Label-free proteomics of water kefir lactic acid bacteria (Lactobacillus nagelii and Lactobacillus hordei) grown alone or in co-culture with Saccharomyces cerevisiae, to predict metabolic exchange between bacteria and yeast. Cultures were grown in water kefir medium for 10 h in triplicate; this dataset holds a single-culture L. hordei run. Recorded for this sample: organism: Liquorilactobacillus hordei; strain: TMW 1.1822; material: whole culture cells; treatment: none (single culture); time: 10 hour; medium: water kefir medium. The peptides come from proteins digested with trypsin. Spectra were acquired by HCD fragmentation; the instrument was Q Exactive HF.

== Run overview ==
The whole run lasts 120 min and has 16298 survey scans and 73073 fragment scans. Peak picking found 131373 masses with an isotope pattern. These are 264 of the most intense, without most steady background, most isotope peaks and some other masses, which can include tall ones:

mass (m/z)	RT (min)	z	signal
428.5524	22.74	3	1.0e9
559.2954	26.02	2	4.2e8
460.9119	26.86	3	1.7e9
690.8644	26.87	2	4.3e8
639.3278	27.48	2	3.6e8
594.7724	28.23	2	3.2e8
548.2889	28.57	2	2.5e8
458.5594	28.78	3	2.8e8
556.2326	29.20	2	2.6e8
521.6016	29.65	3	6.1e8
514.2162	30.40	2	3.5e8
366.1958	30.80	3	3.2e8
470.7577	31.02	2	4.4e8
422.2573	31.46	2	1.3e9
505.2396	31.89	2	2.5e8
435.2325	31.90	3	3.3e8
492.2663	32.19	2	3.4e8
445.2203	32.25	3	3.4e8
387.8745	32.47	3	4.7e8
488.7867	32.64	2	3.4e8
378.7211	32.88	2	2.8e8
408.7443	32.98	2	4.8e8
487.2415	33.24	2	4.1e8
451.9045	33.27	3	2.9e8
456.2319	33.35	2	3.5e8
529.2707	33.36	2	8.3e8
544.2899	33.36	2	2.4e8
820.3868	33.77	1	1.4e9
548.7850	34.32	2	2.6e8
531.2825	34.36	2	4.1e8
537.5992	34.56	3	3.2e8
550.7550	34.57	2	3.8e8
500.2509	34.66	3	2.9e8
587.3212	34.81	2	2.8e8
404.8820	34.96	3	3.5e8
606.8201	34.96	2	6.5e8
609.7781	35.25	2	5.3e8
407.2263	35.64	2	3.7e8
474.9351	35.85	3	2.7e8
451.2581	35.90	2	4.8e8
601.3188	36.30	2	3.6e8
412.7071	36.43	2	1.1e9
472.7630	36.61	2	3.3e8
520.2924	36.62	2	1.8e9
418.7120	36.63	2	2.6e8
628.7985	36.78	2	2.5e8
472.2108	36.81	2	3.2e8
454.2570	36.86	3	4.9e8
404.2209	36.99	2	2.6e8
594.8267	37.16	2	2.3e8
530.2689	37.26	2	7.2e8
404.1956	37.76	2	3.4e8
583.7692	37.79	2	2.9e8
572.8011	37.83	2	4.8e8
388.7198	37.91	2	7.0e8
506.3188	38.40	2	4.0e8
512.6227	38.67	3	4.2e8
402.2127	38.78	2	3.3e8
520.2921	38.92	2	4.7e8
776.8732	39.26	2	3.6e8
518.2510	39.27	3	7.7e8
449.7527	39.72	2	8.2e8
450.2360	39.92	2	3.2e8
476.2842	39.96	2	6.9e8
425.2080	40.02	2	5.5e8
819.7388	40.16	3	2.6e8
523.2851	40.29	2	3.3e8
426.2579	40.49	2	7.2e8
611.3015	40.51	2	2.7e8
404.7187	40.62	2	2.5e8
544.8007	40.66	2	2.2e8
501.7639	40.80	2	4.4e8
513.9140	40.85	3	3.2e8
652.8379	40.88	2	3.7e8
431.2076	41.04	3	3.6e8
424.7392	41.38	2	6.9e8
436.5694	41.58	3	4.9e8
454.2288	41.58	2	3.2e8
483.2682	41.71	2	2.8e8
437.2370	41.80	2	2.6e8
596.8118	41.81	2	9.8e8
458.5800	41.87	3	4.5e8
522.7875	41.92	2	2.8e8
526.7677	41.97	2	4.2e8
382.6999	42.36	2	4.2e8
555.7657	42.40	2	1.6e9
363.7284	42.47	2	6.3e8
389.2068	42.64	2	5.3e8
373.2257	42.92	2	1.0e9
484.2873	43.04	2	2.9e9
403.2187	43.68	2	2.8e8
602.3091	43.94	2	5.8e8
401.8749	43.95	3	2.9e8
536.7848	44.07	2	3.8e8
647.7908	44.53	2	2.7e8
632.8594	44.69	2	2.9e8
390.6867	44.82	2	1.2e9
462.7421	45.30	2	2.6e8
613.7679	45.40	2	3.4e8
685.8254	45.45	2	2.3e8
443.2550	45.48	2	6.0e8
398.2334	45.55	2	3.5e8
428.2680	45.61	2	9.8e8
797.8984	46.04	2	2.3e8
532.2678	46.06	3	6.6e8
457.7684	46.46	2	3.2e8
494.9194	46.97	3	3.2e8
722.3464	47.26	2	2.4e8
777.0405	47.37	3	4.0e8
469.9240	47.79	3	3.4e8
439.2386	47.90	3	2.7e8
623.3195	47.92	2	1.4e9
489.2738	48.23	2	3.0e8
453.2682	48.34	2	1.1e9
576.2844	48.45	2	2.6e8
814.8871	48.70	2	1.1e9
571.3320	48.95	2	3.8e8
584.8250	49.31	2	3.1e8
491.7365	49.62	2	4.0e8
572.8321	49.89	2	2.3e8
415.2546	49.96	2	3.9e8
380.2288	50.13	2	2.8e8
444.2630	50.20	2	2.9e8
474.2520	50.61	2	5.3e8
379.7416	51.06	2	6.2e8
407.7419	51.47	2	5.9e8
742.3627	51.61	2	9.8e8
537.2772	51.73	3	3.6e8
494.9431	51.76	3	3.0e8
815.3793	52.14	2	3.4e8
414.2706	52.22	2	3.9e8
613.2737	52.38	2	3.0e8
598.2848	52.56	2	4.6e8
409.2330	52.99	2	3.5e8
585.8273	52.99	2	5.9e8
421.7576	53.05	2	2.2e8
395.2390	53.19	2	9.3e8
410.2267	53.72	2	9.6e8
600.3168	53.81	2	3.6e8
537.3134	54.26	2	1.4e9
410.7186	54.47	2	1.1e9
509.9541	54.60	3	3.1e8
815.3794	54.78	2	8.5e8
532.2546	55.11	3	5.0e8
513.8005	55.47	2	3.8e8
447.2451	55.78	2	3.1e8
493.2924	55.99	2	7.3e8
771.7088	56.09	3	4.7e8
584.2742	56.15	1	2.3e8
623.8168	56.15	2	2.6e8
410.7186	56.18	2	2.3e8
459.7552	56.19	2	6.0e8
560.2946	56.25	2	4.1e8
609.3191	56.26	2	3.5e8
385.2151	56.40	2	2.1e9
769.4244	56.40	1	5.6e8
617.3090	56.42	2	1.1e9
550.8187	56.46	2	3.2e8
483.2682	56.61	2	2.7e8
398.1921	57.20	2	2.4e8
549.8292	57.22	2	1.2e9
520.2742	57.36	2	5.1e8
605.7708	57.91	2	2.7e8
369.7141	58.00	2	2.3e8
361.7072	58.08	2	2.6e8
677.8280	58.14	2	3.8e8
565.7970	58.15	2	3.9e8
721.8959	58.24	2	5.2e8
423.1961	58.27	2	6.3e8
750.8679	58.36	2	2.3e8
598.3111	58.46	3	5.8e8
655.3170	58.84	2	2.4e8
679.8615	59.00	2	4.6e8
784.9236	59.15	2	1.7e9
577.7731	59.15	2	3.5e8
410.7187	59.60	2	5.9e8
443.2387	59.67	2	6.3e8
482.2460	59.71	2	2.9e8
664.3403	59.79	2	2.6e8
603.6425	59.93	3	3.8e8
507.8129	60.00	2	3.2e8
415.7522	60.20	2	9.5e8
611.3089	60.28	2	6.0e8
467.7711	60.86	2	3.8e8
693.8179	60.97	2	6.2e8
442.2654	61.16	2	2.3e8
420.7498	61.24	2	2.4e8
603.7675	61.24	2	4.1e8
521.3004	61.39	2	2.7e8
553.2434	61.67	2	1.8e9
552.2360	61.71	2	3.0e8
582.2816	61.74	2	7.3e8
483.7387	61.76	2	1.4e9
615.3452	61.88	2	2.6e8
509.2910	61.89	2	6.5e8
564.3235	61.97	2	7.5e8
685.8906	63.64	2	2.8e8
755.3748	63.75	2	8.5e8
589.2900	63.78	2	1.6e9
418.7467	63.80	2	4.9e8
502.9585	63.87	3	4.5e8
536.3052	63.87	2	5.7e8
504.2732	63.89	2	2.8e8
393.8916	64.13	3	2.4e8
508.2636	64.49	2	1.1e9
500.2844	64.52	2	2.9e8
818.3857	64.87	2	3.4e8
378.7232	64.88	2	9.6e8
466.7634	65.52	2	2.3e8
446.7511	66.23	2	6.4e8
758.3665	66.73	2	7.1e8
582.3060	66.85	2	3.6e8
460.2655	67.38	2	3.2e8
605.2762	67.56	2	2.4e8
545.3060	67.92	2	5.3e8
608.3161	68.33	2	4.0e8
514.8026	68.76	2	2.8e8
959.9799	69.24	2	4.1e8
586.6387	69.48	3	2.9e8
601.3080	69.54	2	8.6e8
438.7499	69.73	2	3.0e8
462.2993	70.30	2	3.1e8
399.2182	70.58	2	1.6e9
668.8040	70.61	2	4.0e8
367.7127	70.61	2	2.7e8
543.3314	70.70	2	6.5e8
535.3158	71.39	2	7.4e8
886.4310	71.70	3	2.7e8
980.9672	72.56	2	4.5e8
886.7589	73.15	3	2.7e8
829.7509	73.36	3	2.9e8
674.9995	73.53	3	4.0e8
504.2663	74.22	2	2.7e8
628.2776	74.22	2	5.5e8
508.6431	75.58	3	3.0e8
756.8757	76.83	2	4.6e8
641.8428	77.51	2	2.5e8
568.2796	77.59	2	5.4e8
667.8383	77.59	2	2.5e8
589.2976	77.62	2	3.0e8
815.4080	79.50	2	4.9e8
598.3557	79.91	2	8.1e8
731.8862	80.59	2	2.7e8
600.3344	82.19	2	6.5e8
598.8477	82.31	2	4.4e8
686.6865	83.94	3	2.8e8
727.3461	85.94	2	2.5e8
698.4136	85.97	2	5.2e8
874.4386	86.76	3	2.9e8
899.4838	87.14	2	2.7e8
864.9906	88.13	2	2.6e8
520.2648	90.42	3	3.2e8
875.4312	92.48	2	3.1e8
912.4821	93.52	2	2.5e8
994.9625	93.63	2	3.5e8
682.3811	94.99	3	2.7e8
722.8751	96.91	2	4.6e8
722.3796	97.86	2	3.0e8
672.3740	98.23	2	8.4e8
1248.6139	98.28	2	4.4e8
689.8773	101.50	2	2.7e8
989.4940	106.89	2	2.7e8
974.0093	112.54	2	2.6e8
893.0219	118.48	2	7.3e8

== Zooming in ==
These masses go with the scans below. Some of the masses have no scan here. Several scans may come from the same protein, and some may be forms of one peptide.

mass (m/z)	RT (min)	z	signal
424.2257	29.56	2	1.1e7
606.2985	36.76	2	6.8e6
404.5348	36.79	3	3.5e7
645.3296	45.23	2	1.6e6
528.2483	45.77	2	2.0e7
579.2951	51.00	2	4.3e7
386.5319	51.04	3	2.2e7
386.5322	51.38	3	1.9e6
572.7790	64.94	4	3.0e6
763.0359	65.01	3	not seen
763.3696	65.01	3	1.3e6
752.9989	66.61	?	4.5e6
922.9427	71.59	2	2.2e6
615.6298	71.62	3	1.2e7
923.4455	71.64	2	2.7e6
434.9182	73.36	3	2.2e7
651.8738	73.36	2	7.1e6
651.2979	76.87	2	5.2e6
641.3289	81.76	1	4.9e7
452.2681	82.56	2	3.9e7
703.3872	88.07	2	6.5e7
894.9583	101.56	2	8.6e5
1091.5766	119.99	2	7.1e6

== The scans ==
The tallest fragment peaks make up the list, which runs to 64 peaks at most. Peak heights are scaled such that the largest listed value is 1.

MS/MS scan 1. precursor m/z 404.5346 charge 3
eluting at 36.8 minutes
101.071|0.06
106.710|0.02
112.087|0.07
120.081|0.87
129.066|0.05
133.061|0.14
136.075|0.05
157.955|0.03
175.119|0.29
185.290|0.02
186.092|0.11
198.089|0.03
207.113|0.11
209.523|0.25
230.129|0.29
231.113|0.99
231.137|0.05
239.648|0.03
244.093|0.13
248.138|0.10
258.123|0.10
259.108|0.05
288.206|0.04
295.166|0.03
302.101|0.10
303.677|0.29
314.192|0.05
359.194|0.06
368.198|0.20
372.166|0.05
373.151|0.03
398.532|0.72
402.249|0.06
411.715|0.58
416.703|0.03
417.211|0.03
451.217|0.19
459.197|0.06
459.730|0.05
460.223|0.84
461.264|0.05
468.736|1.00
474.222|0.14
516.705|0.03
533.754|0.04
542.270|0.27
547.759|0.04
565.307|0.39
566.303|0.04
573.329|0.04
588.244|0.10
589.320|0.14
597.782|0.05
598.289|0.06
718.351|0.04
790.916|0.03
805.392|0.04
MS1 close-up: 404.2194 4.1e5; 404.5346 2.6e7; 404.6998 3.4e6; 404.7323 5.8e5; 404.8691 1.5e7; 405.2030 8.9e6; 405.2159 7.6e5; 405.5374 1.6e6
Peptide matches:
1. QFNSEQFRR, 99%
Fragment matches: {"101.071": "a1", "112.087": "R-NH3 immonium", "120.081": "F immonium", "175.119": "y1", "231.137": "y3-NH3 2+", "239.648": "y3 2+", "248.138": "a2", "258.123": "b2-H2O", "259.108": "b2-NH3", "295.166": "y4-NH3 2+", "303.677": "y4 2+", "314.192": "y2-NH3", "359.194": "y5-H2O 2+", "368.198": "y5 2+", "372.166": "b3-H2O", "373.151": "b3-NH3", "398.532": "precursor-H2O 3+", "411.715": "y6 2+", "459.197": "b4-H2O", "459.730": "y7-H2O 2+", "460.223": "y7-NH3 2+", "461.264": "y3-NH3", "468.736": "y7 2+", "533.754": "y8-NH3 2+", "542.270": "y8 2+", "588.244": "b5-H2O", "589.320": "y4-NH3", "805.392": "y6-NH3"}

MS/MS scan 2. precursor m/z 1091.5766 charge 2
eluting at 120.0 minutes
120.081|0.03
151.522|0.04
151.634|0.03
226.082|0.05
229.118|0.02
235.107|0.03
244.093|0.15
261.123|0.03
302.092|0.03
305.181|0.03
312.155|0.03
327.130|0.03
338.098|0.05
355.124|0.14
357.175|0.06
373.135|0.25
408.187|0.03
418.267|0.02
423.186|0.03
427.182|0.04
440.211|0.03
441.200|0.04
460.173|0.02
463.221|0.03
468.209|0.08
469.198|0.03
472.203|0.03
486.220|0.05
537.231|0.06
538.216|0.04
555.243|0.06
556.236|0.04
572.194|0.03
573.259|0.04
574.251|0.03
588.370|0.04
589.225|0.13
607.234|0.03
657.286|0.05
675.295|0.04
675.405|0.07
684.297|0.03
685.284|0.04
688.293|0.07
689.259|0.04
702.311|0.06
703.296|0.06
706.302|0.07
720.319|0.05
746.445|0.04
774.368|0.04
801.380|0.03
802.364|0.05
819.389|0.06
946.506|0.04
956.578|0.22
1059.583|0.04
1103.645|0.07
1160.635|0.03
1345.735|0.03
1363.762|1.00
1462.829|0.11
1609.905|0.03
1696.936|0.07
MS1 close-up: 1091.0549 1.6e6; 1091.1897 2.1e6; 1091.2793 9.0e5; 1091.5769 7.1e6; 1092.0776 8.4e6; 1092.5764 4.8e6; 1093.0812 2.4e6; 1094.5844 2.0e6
Peptide matches:
1. ENEISFVPYFPLASGLLTGK, 99%
Fragment matches: {"120.081": "F immonium", "226.082": "b2-H2O", "235.107": "int SF", "244.093": "b2", "261.123": "int PY", "305.181": "y3", "355.124": "b3-H2O", "357.175": "int NEI", "373.135": "b3", "418.267": "y4", "468.209": "b4-H2O", "469.198": "b4-NH3", "486.220": "b4", "555.243": "b5-H2O", "588.370": "y6", "675.405": "y7", "702.311": "b6-H2O", "703.296": "b6-NH3", "720.319": "b6", "746.445": "y8", "801.380": "b7-H2O", "802.364": "b7-NH3", "819.389": "b7", "956.578": "y10", "1103.645": "y11", "1363.762": "y13", "1462.829": "y14", "1609.905": "y15", "1696.936": "y16"}

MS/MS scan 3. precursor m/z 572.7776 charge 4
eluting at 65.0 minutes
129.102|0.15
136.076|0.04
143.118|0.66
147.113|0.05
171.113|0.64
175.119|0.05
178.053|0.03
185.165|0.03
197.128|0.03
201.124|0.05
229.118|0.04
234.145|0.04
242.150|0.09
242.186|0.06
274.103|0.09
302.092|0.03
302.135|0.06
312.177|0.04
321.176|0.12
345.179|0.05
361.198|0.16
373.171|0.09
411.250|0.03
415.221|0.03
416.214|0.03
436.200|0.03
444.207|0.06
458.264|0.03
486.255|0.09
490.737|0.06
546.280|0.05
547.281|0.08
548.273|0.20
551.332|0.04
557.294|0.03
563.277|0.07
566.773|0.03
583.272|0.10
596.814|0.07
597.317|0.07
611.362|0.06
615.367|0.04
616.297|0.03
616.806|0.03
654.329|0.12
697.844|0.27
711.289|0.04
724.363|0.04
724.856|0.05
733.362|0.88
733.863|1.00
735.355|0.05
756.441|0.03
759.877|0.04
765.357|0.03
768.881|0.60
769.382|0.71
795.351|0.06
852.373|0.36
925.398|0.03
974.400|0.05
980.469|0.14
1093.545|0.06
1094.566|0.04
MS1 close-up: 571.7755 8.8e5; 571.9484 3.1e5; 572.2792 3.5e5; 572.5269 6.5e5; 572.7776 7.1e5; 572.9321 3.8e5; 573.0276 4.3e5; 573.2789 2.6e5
Peptide matches:
1. EANKNGDVDIVEDNYSLVHR selected as M+1, 50%
2. EANKN(deam)GDVDIVEDNYSLVHR, 10%
3. EAN(deam)KNGDVDIVEDNYSLVHR, 5%
A deamidated peptide is hard to tell from a heavier isotope of the unmodified one.
Fragment matches for the first candidate: {"136.076": "Y immonium", "175.119": "y1", "312.177": "y2", "411.250": "y3", "566.773": "y9 2+", "611.362": "y5", "925.398": "b9-H2O"}

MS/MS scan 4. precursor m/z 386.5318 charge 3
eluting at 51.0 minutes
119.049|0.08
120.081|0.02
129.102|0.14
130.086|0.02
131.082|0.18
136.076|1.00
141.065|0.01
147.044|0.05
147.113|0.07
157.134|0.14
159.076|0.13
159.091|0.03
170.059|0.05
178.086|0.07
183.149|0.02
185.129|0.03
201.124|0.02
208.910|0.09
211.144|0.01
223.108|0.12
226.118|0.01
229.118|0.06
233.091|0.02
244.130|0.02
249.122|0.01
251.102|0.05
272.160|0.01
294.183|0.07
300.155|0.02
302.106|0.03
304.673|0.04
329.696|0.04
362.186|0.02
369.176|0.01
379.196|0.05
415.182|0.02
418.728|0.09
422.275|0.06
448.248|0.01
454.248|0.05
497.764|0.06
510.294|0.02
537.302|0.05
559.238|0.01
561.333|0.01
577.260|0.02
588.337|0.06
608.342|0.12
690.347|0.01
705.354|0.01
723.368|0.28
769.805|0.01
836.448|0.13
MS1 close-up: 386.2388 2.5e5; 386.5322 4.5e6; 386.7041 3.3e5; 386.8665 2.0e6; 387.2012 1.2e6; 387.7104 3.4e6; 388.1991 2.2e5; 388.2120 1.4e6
Peptide matches:
1. YSALDADKFK, 99%
Fragment matches: {"120.081": "F immonium", "129.102": "y1-H2O", "130.086": "y1-NH3", "131.082": "int SA-CO", "136.076": "Y immonium", "141.065": "int SA-H2O", "147.113": "y1", "157.134": "int AL-CO", "159.076": "int SA", "185.129": "int AL", "201.124": "int LD-CO", "223.108": "a2", "229.118": "int LD", "233.091": "b2-H2O", "244.130": "int DK", "251.102": "b2", "272.160": "int SAL", "294.183": "y2", "300.155": "int ALD", "304.673": "y5 2+", "362.186": "y6 2+", "415.182": "int LDAD", "418.728": "y7 2+", "422.275": "y3", "454.248": "y8 2+", "497.764": "y9 2+", "537.302": "y4", "608.342": "y5", "705.354": "y6-H2O", "723.368": "y6", "836.448": "y7"}

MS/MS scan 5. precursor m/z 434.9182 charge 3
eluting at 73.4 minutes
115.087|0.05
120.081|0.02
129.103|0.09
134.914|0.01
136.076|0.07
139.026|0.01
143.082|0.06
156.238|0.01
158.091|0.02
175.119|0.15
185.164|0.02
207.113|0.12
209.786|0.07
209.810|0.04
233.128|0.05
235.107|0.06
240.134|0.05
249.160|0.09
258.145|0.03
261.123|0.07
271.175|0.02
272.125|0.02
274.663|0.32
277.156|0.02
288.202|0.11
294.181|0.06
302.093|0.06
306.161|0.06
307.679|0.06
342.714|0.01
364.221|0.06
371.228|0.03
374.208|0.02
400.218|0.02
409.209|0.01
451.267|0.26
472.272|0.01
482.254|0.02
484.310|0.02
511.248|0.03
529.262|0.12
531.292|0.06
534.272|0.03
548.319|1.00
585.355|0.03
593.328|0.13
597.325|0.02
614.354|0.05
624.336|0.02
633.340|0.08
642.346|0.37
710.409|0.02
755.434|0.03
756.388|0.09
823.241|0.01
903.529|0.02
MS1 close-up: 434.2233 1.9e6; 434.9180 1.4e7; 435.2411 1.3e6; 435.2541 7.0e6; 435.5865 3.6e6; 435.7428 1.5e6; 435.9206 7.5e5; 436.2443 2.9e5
Peptide matches:
1. AAEKELLPYLR, 99%
Fragment matches: {"115.087": "a2", "136.076": "Y immonium", "143.082": "b2", "158.091": "y1-NH3", "175.119": "y1", "233.128": "int PY-CO", "240.134": "int EK-H2O", "249.160": "int YL-CO", "258.145": "int EK", "261.123": "int PY", "271.175": "y2-NH3", "272.125": "b3", "274.663": "y4 2+", "277.156": "int YL", "288.202": "y2", "371.228": "int KEL", "374.208": "int LPY", "400.218": "b4", "451.267": "y3", "484.310": "int KELL", "511.248": "b5-H2O", "529.262": "b5", "531.292": "y4-NH3", "548.319": "y4", "614.354": "a6", "624.336": "b6-H2O", "642.346": "b6", "755.434": "b7", "903.529": "y7"}

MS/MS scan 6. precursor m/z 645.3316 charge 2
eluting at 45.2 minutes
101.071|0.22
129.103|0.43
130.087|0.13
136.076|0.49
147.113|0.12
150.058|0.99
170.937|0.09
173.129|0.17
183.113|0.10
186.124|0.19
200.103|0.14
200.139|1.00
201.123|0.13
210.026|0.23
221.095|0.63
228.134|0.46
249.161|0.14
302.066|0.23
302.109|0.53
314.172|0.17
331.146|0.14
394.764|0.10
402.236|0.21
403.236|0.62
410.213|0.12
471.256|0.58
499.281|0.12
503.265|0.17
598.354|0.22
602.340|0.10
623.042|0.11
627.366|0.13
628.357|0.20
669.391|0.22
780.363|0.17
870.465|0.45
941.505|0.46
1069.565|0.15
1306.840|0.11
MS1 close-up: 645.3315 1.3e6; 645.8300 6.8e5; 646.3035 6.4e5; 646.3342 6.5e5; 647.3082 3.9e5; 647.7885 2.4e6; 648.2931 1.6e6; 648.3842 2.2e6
Peptide matches:
1. KLEQVASNAQAM, 99%
Fragment matches: {"101.071": "Q immonium", "150.058": "y1", "221.095": "y2", "471.256": "b9 2+", "499.281": "b4", "598.354": "b5", "669.391": "b6", "870.465": "b8", "941.505": "b9", "1069.565": "b10"}

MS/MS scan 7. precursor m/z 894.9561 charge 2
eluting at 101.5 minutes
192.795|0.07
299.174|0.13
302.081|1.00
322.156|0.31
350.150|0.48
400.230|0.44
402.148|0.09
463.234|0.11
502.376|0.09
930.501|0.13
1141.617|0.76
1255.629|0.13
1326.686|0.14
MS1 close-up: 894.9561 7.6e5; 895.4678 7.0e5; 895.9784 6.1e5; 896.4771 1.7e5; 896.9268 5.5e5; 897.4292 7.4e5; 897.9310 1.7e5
Peptide matches:
1. WYIANPDMSVVIPGAR, 90%
Fragment matches: {"299.174": "int IAN", "322.156": "a2", "350.150": "b2", "400.230": "y4", "463.234": "b3", "1141.617": "y11", "1326.686": "y13"}

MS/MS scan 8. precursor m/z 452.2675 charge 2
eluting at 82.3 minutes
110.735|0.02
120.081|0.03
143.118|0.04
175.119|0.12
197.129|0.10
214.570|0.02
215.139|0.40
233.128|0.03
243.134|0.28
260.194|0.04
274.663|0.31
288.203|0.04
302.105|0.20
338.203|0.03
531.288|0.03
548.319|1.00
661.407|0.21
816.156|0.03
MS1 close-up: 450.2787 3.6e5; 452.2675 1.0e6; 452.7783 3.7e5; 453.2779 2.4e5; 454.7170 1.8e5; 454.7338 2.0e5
Relative to scan 5, the neutral mass is about 399.21 Da lighter. Recurring here: that scan's y1, y2, y4 and y4 2+. Moved by the same mass: that scan's b6 to 243.134 (b2 here).
Peptide matches:
1. ELLPYLR, 95%
Fragment matches: {"175.119": "y1", "215.139": "a2", "243.134": "b2", "274.663": "y4 2+", "288.203": "y2", "531.288": "y4-NH3", "548.319": "y4", "661.407": "y5"}

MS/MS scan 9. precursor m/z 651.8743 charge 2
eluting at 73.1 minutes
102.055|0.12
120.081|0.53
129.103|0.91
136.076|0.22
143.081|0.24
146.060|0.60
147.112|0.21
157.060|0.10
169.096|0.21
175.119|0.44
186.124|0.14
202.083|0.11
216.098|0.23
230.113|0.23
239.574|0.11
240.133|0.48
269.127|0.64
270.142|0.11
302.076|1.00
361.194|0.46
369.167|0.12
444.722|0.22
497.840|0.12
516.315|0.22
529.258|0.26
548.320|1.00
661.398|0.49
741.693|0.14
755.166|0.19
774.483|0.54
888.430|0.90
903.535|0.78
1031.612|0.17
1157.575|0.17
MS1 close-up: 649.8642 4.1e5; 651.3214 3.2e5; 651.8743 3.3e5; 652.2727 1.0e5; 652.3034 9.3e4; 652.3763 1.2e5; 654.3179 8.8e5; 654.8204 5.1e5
Same neutral mass as scan 5, at another charge and at about the same time. Recurring here: scan 5's b2, b5, y1, y4 and y7.
Peptide matches:
1. AAEKELLPYLR, 99%
Fragment matches: {"102.055": "E immonium", "136.076": "Y immonium", "143.081": "b2", "175.119": "y1", "516.315": "y8 2+", "529.258": "b5", "548.320": "y4", "661.398": "y5", "774.483": "y6", "903.535": "y7", "1031.612": "y8"}

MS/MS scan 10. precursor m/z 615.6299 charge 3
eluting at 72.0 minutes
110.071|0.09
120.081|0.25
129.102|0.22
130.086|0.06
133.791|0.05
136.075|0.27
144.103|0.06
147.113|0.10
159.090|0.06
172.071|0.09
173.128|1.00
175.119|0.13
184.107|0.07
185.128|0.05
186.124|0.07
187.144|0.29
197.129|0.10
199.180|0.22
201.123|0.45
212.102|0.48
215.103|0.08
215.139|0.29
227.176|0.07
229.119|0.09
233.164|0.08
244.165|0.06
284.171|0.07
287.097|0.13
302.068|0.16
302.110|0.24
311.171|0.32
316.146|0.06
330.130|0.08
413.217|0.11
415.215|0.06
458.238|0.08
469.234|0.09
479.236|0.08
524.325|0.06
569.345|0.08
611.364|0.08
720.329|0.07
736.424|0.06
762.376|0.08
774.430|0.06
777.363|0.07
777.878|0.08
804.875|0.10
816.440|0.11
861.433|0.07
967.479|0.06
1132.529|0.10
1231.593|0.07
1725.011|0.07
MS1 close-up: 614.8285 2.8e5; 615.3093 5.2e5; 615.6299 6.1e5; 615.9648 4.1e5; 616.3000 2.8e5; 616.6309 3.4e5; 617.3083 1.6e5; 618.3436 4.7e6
Peptide matches:
1. NGDVDIVEDNYSLVHR, 90%
Fragment matches: {"110.071": "H immonium", "136.075": "Y immonium", "172.071": "b2", "175.119": "y1", "287.097": "b3", "524.325": "y4", "611.364": "y5", "774.430": "y6", "1132.529": "y9", "1231.593": "y10"}

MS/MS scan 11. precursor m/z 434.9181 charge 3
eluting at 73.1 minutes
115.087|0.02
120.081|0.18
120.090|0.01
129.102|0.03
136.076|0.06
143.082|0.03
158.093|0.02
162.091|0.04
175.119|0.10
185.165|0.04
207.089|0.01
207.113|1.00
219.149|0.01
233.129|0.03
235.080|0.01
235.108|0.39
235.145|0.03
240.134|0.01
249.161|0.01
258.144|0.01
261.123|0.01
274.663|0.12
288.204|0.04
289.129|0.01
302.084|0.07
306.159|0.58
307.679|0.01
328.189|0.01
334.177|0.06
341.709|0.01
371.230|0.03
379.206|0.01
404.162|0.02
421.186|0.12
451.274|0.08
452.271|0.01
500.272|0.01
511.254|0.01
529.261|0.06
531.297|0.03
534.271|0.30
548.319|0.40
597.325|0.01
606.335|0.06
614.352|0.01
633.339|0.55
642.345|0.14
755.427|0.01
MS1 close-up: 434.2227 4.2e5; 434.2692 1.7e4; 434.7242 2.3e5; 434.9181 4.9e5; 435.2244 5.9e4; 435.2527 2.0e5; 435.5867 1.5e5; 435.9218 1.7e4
Same precursor as scan 5 and at about the same time. Recurring here: scan 5's b2, b5, b6, b7, y1, y2, y4 and y4 2+.
Peptide matches:
1. AAEKELLPYLR, 99%
Fragment matches: {"115.087": "a2", "136.076": "Y immonium", "143.082": "b2", "158.093": "y1-NH3", "175.119": "y1", "274.663": "y4 2+", "288.204": "y2", "371.230": "int KEL", "452.271": "y7 2+", "500.272": "int EKEL", "511.254": "b5-H2O", "529.261": "b5", "531.297": "y4-NH3", "548.319": "y4", "614.352": "a6", "642.345": "b6", "755.427": "b7"}

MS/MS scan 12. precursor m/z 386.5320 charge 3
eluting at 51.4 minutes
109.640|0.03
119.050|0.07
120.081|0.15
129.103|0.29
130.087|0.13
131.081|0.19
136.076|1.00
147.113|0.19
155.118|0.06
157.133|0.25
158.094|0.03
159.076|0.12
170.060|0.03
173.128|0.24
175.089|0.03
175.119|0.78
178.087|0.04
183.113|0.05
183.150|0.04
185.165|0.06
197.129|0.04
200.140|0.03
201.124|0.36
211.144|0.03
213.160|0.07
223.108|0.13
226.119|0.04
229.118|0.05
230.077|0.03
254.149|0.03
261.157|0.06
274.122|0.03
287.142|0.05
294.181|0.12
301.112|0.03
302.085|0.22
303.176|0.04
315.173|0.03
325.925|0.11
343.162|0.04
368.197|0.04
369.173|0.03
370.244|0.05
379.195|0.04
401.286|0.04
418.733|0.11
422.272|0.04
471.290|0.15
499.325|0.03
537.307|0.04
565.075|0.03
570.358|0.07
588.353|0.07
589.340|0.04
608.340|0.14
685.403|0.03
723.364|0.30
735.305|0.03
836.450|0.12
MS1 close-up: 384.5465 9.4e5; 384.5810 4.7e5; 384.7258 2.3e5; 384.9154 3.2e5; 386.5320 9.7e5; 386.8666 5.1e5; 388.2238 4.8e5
The same precursor as scan 4 and at about the same time. The peaks in common include scan 4's y1, y2, y3, y4, y5, y6, y7 and y7 2+.
Peptide matches:
1. YSALDADKFK, 99%
Fragment matches: {"120.081": "F immonium", "129.103": "y1-H2O", "130.087": "y1-NH3", "136.076": "Y immonium", "147.113": "y1", "223.108": "a2", "294.181": "y2", "418.733": "y7 2+", "422.272": "y3", "537.307": "y4", "608.340": "y5", "723.364": "y6", "836.450": "y7"}

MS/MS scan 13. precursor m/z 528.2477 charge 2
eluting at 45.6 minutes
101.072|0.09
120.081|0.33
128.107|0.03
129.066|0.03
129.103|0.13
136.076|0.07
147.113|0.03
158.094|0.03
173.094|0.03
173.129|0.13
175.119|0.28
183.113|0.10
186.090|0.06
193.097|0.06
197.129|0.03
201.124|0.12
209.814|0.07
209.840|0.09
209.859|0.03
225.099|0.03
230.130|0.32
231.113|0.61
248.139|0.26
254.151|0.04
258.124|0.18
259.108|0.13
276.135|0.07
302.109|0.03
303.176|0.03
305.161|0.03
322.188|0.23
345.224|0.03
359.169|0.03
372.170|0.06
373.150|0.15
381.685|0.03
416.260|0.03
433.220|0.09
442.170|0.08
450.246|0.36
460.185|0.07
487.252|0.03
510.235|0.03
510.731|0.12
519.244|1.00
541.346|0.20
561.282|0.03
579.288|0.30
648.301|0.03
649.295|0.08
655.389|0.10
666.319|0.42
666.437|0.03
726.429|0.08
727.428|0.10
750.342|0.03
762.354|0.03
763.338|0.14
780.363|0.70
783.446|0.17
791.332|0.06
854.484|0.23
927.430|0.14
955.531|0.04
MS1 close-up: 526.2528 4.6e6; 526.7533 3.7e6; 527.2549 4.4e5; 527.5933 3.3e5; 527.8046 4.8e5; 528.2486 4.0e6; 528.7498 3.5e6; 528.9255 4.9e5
Peptide matches:
1. QFNSEQFR, 99%
Fragment matches: {"101.072": "a1", "120.081": "F immonium", "158.094": "y1-NH3", "175.119": "y1", "248.139": "a2", "258.124": "b2-H2O", "259.108": "b2-NH3", "276.135": "b2", "305.161": "y2-NH3", "322.188": "y2", "372.170": "b3-H2O", "373.150": "b3-NH3", "433.220": "y3-NH3", "450.246": "y3", "460.185": "b4-NH3", "519.244": "precursor-H2O 2+", "561.282": "y4-H2O", "579.288": "y4", "649.295": "y5-NH3", "666.319": "y5", "762.354": "y6-H2O", "763.338": "y6-NH3", "780.363": "y6", "927.430": "y7"}

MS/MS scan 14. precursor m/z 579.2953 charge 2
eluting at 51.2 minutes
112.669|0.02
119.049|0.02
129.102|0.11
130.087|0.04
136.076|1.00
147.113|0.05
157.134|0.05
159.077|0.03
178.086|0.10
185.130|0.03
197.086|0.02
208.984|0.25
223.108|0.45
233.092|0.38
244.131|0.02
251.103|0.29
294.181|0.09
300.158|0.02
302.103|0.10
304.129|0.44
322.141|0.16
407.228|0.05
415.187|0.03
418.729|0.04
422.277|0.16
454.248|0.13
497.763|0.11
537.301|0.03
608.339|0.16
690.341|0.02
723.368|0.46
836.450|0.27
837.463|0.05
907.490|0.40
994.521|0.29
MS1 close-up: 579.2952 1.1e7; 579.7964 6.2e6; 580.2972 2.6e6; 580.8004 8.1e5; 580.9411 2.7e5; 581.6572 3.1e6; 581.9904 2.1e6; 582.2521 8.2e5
Same neutral mass as scan 12, at another charge and at about the same time. The peaks in common include that scan's y1, y2, y3, y4, y5, y6, y7 and y7 2+.
Peptide matches:
1. YSALDADKFK, 99%
Fragment matches: {"129.102": "y1-H2O", "130.087": "y1-NH3", "136.076": "Y immonium", "147.113": "y1", "157.134": "int AL-CO", "159.077": "int SA", "185.130": "int AL", "223.108": "a2", "233.092": "b2-H2O", "244.131": "int DK", "251.103": "b2", "294.181": "y2", "300.158": "int ALD", "304.129": "b3-H2O", "322.141": "b3", "418.729": "y7 2+", "422.277": "y3", "454.248": "y8 2+", "497.763": "y9 2+", "537.301": "y4", "608.339": "y5", "723.368": "y6", "836.450": "y7", "907.490": "y8", "994.521": "y9"}

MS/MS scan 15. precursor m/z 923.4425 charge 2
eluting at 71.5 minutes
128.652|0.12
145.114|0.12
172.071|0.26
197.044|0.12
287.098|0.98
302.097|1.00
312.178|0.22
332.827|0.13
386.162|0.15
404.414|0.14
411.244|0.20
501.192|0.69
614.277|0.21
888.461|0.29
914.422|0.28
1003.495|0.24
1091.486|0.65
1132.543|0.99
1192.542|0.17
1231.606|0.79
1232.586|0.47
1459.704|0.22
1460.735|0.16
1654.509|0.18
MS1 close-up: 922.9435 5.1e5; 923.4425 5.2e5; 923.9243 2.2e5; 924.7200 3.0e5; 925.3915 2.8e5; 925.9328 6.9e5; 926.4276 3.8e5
Peptide matches:
1. NGDVDIVEDNYSLVHR selected as M+1, 99%
Fragment matches: {"172.071": "b2", "287.098": "b3", "312.178": "y2", "386.162": "b4", "411.244": "y3", "501.192": "b5", "614.277": "b6", "888.461": "y7", "914.422": "precursor-NH3 2+", "1003.495": "y8", "1132.543": "y9", "1231.606": "y10", "1459.704": "y12"}

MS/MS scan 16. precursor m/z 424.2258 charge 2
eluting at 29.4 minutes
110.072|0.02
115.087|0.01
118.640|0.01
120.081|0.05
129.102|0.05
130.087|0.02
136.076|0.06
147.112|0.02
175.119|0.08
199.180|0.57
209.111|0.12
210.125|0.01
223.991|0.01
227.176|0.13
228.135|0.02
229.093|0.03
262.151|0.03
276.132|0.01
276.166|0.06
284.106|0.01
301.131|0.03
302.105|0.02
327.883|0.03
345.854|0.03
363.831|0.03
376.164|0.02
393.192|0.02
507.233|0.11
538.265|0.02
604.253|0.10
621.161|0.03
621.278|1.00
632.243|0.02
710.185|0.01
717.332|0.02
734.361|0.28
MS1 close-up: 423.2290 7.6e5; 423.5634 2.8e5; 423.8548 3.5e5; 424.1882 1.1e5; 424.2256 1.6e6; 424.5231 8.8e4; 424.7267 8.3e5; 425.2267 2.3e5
Peptide matches:
1. IINNMSR, 99%
Fragment matches: {"175.119": "y1", "199.180": "a2", "227.176": "b2", "228.135": "int IN", "229.093": "int NN", "262.151": "y2", "376.164": "y3-NH3", "393.192": "y3", "507.233": "y4", "604.253": "y5-NH3", "621.278": "y5", "717.332": "y6-NH3", "734.361": "y6"}

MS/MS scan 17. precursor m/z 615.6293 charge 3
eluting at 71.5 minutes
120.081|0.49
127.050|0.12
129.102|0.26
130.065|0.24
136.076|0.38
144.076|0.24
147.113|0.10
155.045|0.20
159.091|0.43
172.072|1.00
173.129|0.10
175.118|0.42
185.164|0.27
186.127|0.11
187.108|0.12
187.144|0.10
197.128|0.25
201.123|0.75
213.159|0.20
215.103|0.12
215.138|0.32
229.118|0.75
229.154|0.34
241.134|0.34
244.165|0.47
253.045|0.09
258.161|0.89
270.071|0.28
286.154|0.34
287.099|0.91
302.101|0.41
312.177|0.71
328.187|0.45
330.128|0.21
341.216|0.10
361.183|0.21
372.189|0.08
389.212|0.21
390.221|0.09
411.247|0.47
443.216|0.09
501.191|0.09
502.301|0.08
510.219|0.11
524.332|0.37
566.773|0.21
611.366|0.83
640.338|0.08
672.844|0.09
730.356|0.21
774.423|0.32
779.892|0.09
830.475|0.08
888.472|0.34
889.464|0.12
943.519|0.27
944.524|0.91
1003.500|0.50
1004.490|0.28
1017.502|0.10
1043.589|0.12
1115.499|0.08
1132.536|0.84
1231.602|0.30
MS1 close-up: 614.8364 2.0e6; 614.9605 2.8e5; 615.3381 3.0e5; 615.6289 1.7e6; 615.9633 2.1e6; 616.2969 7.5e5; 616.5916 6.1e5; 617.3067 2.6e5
Same precursor as scan 10. The peaks in common include that scan's b2, b3, y1, y4, y5, y6, y9 and y10.
Peptide matches:
1. NGDVDIVEDNYSLVHR, 99%
Fragment matches: {"136.076": "Y immonium", "144.076": "a2", "155.045": "b2-NH3", "172.072": "b2", "173.129": "int SL-CO", "175.118": "y1", "185.164": "int IV-CO", "187.108": "int DV-CO", "201.123": "int SL", "213.159": "int IV", "215.103": "int DV", "229.118": "int DI", "270.071": "b3-NH3", "287.099": "b3", "312.177": "y2", "328.187": "int VDI", "330.128": "int DVD", "411.247": "y3", "443.216": "int DVDI", "501.191": "b5", "524.332": "y4", "566.773": "y9 2+", "611.366": "y5", "672.844": "y11 2+", "730.356": "y12 2+", "774.423": "y6", "779.892": "y13 2+", "888.472": "y7", "1003.500": "y8", "1115.499": "y9-NH3", "1132.536": "y9", "1231.602": "y10"}

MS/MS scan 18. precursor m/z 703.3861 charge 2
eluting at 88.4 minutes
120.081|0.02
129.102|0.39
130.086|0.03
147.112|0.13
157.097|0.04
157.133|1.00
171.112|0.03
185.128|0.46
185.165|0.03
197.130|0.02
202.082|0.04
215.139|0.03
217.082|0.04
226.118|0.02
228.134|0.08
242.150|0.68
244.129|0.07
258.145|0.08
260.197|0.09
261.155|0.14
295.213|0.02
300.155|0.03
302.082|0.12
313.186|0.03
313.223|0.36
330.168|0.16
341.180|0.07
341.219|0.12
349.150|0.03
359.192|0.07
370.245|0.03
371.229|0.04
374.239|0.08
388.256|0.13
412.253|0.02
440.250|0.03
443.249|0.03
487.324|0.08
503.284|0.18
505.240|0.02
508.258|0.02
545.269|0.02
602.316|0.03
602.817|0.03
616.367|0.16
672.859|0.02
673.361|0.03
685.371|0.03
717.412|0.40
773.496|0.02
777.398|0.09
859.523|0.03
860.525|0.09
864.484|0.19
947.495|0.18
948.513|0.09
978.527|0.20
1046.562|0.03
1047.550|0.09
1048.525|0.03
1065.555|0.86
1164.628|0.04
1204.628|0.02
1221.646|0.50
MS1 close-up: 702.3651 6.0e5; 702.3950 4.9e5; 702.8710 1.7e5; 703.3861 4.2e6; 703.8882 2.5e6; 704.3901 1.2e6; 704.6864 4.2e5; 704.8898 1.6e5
Peptide matches:
1. AIGVSNFTLDQIK, 99%
Fragment matches: {"120.081": "F immonium", "129.102": "y1-H2O", "130.086": "y1-NH3", "147.112": "y1", "157.097": "int GV", "157.133": "a2", "171.112": "int IG", "185.128": "b2", "197.130": "int TL-H2O", "202.082": "int SN", "215.139": "int TL", "226.118": "int GVS-H2O", "242.150": "b3", "244.129": "int GVS", "260.197": "y2", "313.223": "a4", "330.168": "int TLD", "341.219": "b4", "349.150": "int SNF", "370.245": "y3-H2O", "371.229": "y3-NH3", "388.256": "y3", "503.284": "y4", "602.817": "y11-NH3 2+", "616.367": "y5", "717.412": "y6", "864.484": "y7", "978.527": "y8", "1047.550": "y9-H2O", "1048.525": "y9-NH3", "1065.555": "y9", "1164.628": "y10", "1204.628": "y11-NH3", "1221.646": "y11"}

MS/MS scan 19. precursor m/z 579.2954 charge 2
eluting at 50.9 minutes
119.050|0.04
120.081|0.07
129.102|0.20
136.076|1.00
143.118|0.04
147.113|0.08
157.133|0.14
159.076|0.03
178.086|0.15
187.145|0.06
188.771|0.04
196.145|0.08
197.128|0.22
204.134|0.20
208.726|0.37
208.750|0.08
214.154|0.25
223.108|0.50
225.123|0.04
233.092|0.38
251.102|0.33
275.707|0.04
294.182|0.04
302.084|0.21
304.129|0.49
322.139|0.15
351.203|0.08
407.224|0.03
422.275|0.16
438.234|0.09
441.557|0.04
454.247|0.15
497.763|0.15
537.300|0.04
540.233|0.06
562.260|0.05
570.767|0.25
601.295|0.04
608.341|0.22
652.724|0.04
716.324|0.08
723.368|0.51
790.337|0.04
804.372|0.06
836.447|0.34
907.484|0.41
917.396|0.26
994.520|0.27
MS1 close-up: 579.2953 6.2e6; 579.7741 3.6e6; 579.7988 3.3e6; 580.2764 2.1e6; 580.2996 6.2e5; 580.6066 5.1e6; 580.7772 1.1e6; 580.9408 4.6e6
Same precursor as scan 14 and at about the same time. Shared peaks include that scan's y4, y5, y6, y7, y8, y8 2+, y9 and y9 2+.
Peptide matches:
1. YSALDADKFK, 99%
Fragment matches: {"120.081": "F immonium", "129.102": "y1-H2O", "136.076": "Y immonium", "147.113": "y1", "159.076": "int SA", "223.108": "a2", "233.092": "b2-H2O", "251.102": "b2", "294.182": "y2", "304.129": "b3-H2O", "322.139": "b3", "422.275": "y3", "454.247": "y8 2+", "497.763": "y9 2+", "537.300": "y4", "608.341": "y5", "723.368": "y6", "836.447": "y7", "907.484": "y8", "994.520": "y9"}

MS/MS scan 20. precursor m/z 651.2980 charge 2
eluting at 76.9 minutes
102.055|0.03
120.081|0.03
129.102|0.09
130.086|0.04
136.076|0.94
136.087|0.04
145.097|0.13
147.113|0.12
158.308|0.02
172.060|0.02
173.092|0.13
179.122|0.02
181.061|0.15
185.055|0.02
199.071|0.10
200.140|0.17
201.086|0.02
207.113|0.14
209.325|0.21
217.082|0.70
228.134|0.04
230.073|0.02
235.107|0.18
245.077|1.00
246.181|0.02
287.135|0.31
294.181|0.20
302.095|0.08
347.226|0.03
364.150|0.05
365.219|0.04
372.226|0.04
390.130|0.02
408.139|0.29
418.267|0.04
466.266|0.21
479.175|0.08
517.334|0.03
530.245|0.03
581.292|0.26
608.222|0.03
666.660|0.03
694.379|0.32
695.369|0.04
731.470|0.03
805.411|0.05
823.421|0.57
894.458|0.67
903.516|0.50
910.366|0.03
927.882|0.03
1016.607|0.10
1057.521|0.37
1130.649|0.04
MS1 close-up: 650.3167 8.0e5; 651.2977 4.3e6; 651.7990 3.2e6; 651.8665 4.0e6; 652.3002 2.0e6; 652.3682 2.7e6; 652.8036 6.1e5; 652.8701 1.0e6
Peptide matches:
1. DEYAEIDTAFK, 99%
Fragment matches: {"102.055": "E immonium", "120.081": "F immonium", "129.102": "y1-H2O", "130.086": "y1-NH3", "136.076": "Y immonium", "147.113": "y1", "201.086": "int AE", "207.113": "int YA-CO", "217.082": "a2", "235.107": "int YA", "245.077": "b2", "294.181": "y2", "364.150": "int EYA", "365.219": "y3", "390.130": "b3-H2O", "408.139": "b3", "466.266": "y4", "479.175": "b4", "581.292": "y5", "608.222": "b5", "694.379": "y6", "805.411": "y7-H2O", "823.421": "y7", "894.458": "y8", "1057.521": "y9"}
Likely interfering peptide: TANIGDTIVATVK [z=2] - b2 173.092, y2 246.181, b3 287.135, y3 347.226, y4 418.267, y5 517.334, y7 731.470, y9 903.516, y11 1130.649

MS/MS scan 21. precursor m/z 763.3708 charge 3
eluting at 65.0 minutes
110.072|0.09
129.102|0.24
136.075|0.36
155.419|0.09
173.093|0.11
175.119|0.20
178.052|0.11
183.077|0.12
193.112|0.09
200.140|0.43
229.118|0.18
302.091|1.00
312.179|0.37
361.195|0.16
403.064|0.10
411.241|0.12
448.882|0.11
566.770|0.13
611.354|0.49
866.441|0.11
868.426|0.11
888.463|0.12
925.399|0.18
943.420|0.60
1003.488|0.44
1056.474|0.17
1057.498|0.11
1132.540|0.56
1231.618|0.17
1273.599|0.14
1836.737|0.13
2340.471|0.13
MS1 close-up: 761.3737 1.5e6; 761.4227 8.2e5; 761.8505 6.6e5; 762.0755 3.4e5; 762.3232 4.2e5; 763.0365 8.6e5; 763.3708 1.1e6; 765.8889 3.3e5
Peptide matches:
1. EANKNGDVDIVEDNYSLVHR selected as M+1, 90%
Fragment matches: {"110.072": "H immonium", "136.075": "Y immonium", "173.093": "a2", "175.119": "y1", "183.077": "b2-H2O", "229.118": "int DI", "312.179": "y2", "411.241": "y3", "566.770": "y9 2+", "611.354": "y5", "888.463": "y7", "925.399": "b9-H2O", "943.420": "b9", "1003.488": "y8", "1132.540": "y9", "1231.618": "y10"}

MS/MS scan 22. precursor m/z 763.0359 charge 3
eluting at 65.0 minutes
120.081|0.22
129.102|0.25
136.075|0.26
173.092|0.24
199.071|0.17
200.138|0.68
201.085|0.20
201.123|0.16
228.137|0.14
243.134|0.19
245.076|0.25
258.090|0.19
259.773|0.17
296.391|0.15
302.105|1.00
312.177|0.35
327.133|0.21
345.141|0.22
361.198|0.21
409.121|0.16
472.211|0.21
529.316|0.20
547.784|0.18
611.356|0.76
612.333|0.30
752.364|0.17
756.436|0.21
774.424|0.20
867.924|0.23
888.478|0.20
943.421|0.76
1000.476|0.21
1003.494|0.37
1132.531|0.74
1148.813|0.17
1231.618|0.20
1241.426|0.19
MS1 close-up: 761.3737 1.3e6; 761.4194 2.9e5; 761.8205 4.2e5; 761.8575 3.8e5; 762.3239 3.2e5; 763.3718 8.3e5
Compared with scan 10, the neutral mass is about 442.22 Da heavier. Shared peaks include that scan's y5, y6, y9 and y10.
Peptide matches:
1. EANKNGDVDIVEDNYSLVHR, 90%
Fragment matches: {"136.075": "Y immonium", "173.092": "a2", "201.085": "b2", "201.123": "int SL", "245.076": "int ED", "312.177": "y2", "472.211": "b9 2+", "611.356": "y5", "774.424": "y6", "888.478": "y7", "943.421": "b9", "1003.494": "y8", "1132.531": "y9", "1231.618": "y10"}

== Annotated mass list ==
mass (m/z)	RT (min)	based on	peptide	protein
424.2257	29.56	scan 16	IINNMSR	Oxidoreductase (A0A3Q8CJH6)
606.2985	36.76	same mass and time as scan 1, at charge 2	QFNSEQFRR	Oxidoreductase (A0A3Q8CJH6)
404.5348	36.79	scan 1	QFNSEQFRR	Oxidoreductase (A0A3Q8CJH6)
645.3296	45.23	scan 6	KLEQVASNAQAM	Oxidoreductase (A0A3Q8CJH6)
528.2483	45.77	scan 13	QFNSEQFR	Oxidoreductase (A0A3Q8CJH6)
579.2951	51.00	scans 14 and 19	YSALDADKFK	Oxidoreductase (A0A3Q8CJH6)
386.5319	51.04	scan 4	YSALDADKFK	Oxidoreductase (A0A3Q8CJH6)
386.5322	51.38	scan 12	YSALDADKFK	Oxidoreductase (A0A3Q8CJH6)
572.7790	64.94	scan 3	EANKNGDVDIVEDNYSLVHR selected as M+1 (uncertain)	Oxidoreductase (A0A3Q8CJH6), if the peptide is right
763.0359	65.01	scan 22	EANKNGDVDIVEDNYSLVHR	Oxidoreductase (A0A3Q8CJH6)
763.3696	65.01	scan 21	EANKNGDVDIVEDNYSLVHR selected as M+1	Oxidoreductase (A0A3Q8CJH6)
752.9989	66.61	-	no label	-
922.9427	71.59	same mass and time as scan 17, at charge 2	NGDVDIVEDNYSLVHR	Oxidoreductase (A0A3Q8CJH6)
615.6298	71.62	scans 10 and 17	NGDVDIVEDNYSLVHR	Oxidoreductase (A0A3Q8CJH6)
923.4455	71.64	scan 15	NGDVDIVEDNYSLVHR selected as M+1	Oxidoreductase (A0A3Q8CJH6)
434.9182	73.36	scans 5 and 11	AAEKELLPYLR	Oxidoreductase (A0A3Q8CJH6)
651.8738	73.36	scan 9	AAEKELLPYLR	Oxidoreductase (A0A3Q8CJH6)
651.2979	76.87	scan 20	DEYAEIDTAFK	Oxidoreductase (A0A3Q8CJH6)
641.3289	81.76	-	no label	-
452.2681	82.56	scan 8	ELLPYLR	Oxidoreductase (A0A3Q8CJH6)
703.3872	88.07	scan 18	AIGVSNFTLDQIK	Oxidoreductase (A0A3Q8CJH6)
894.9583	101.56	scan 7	WYIANPDMSVVIPGAR	Oxidoreductase (A0A3Q8CJH6)
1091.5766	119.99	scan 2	ENEISFVPYFPLASGLLTGK	Oxidoreductase (A0A3Q8CJH6)

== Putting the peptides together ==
- Scans 1, 2, 4, 5, 6, 7, 8, 9, 10, 11, 12, 13, 14, 15, 16, 17, 18, 19, 20, 21 and 22: 13 peptides of Oxidoreductase (BSQ49_00865, A0A3Q8CJH6, Liquorilactobacillus hordei). These scans cover residues 151-240, 259-286 and 293-303 of its 305 residues. Scan 3 may belong here too.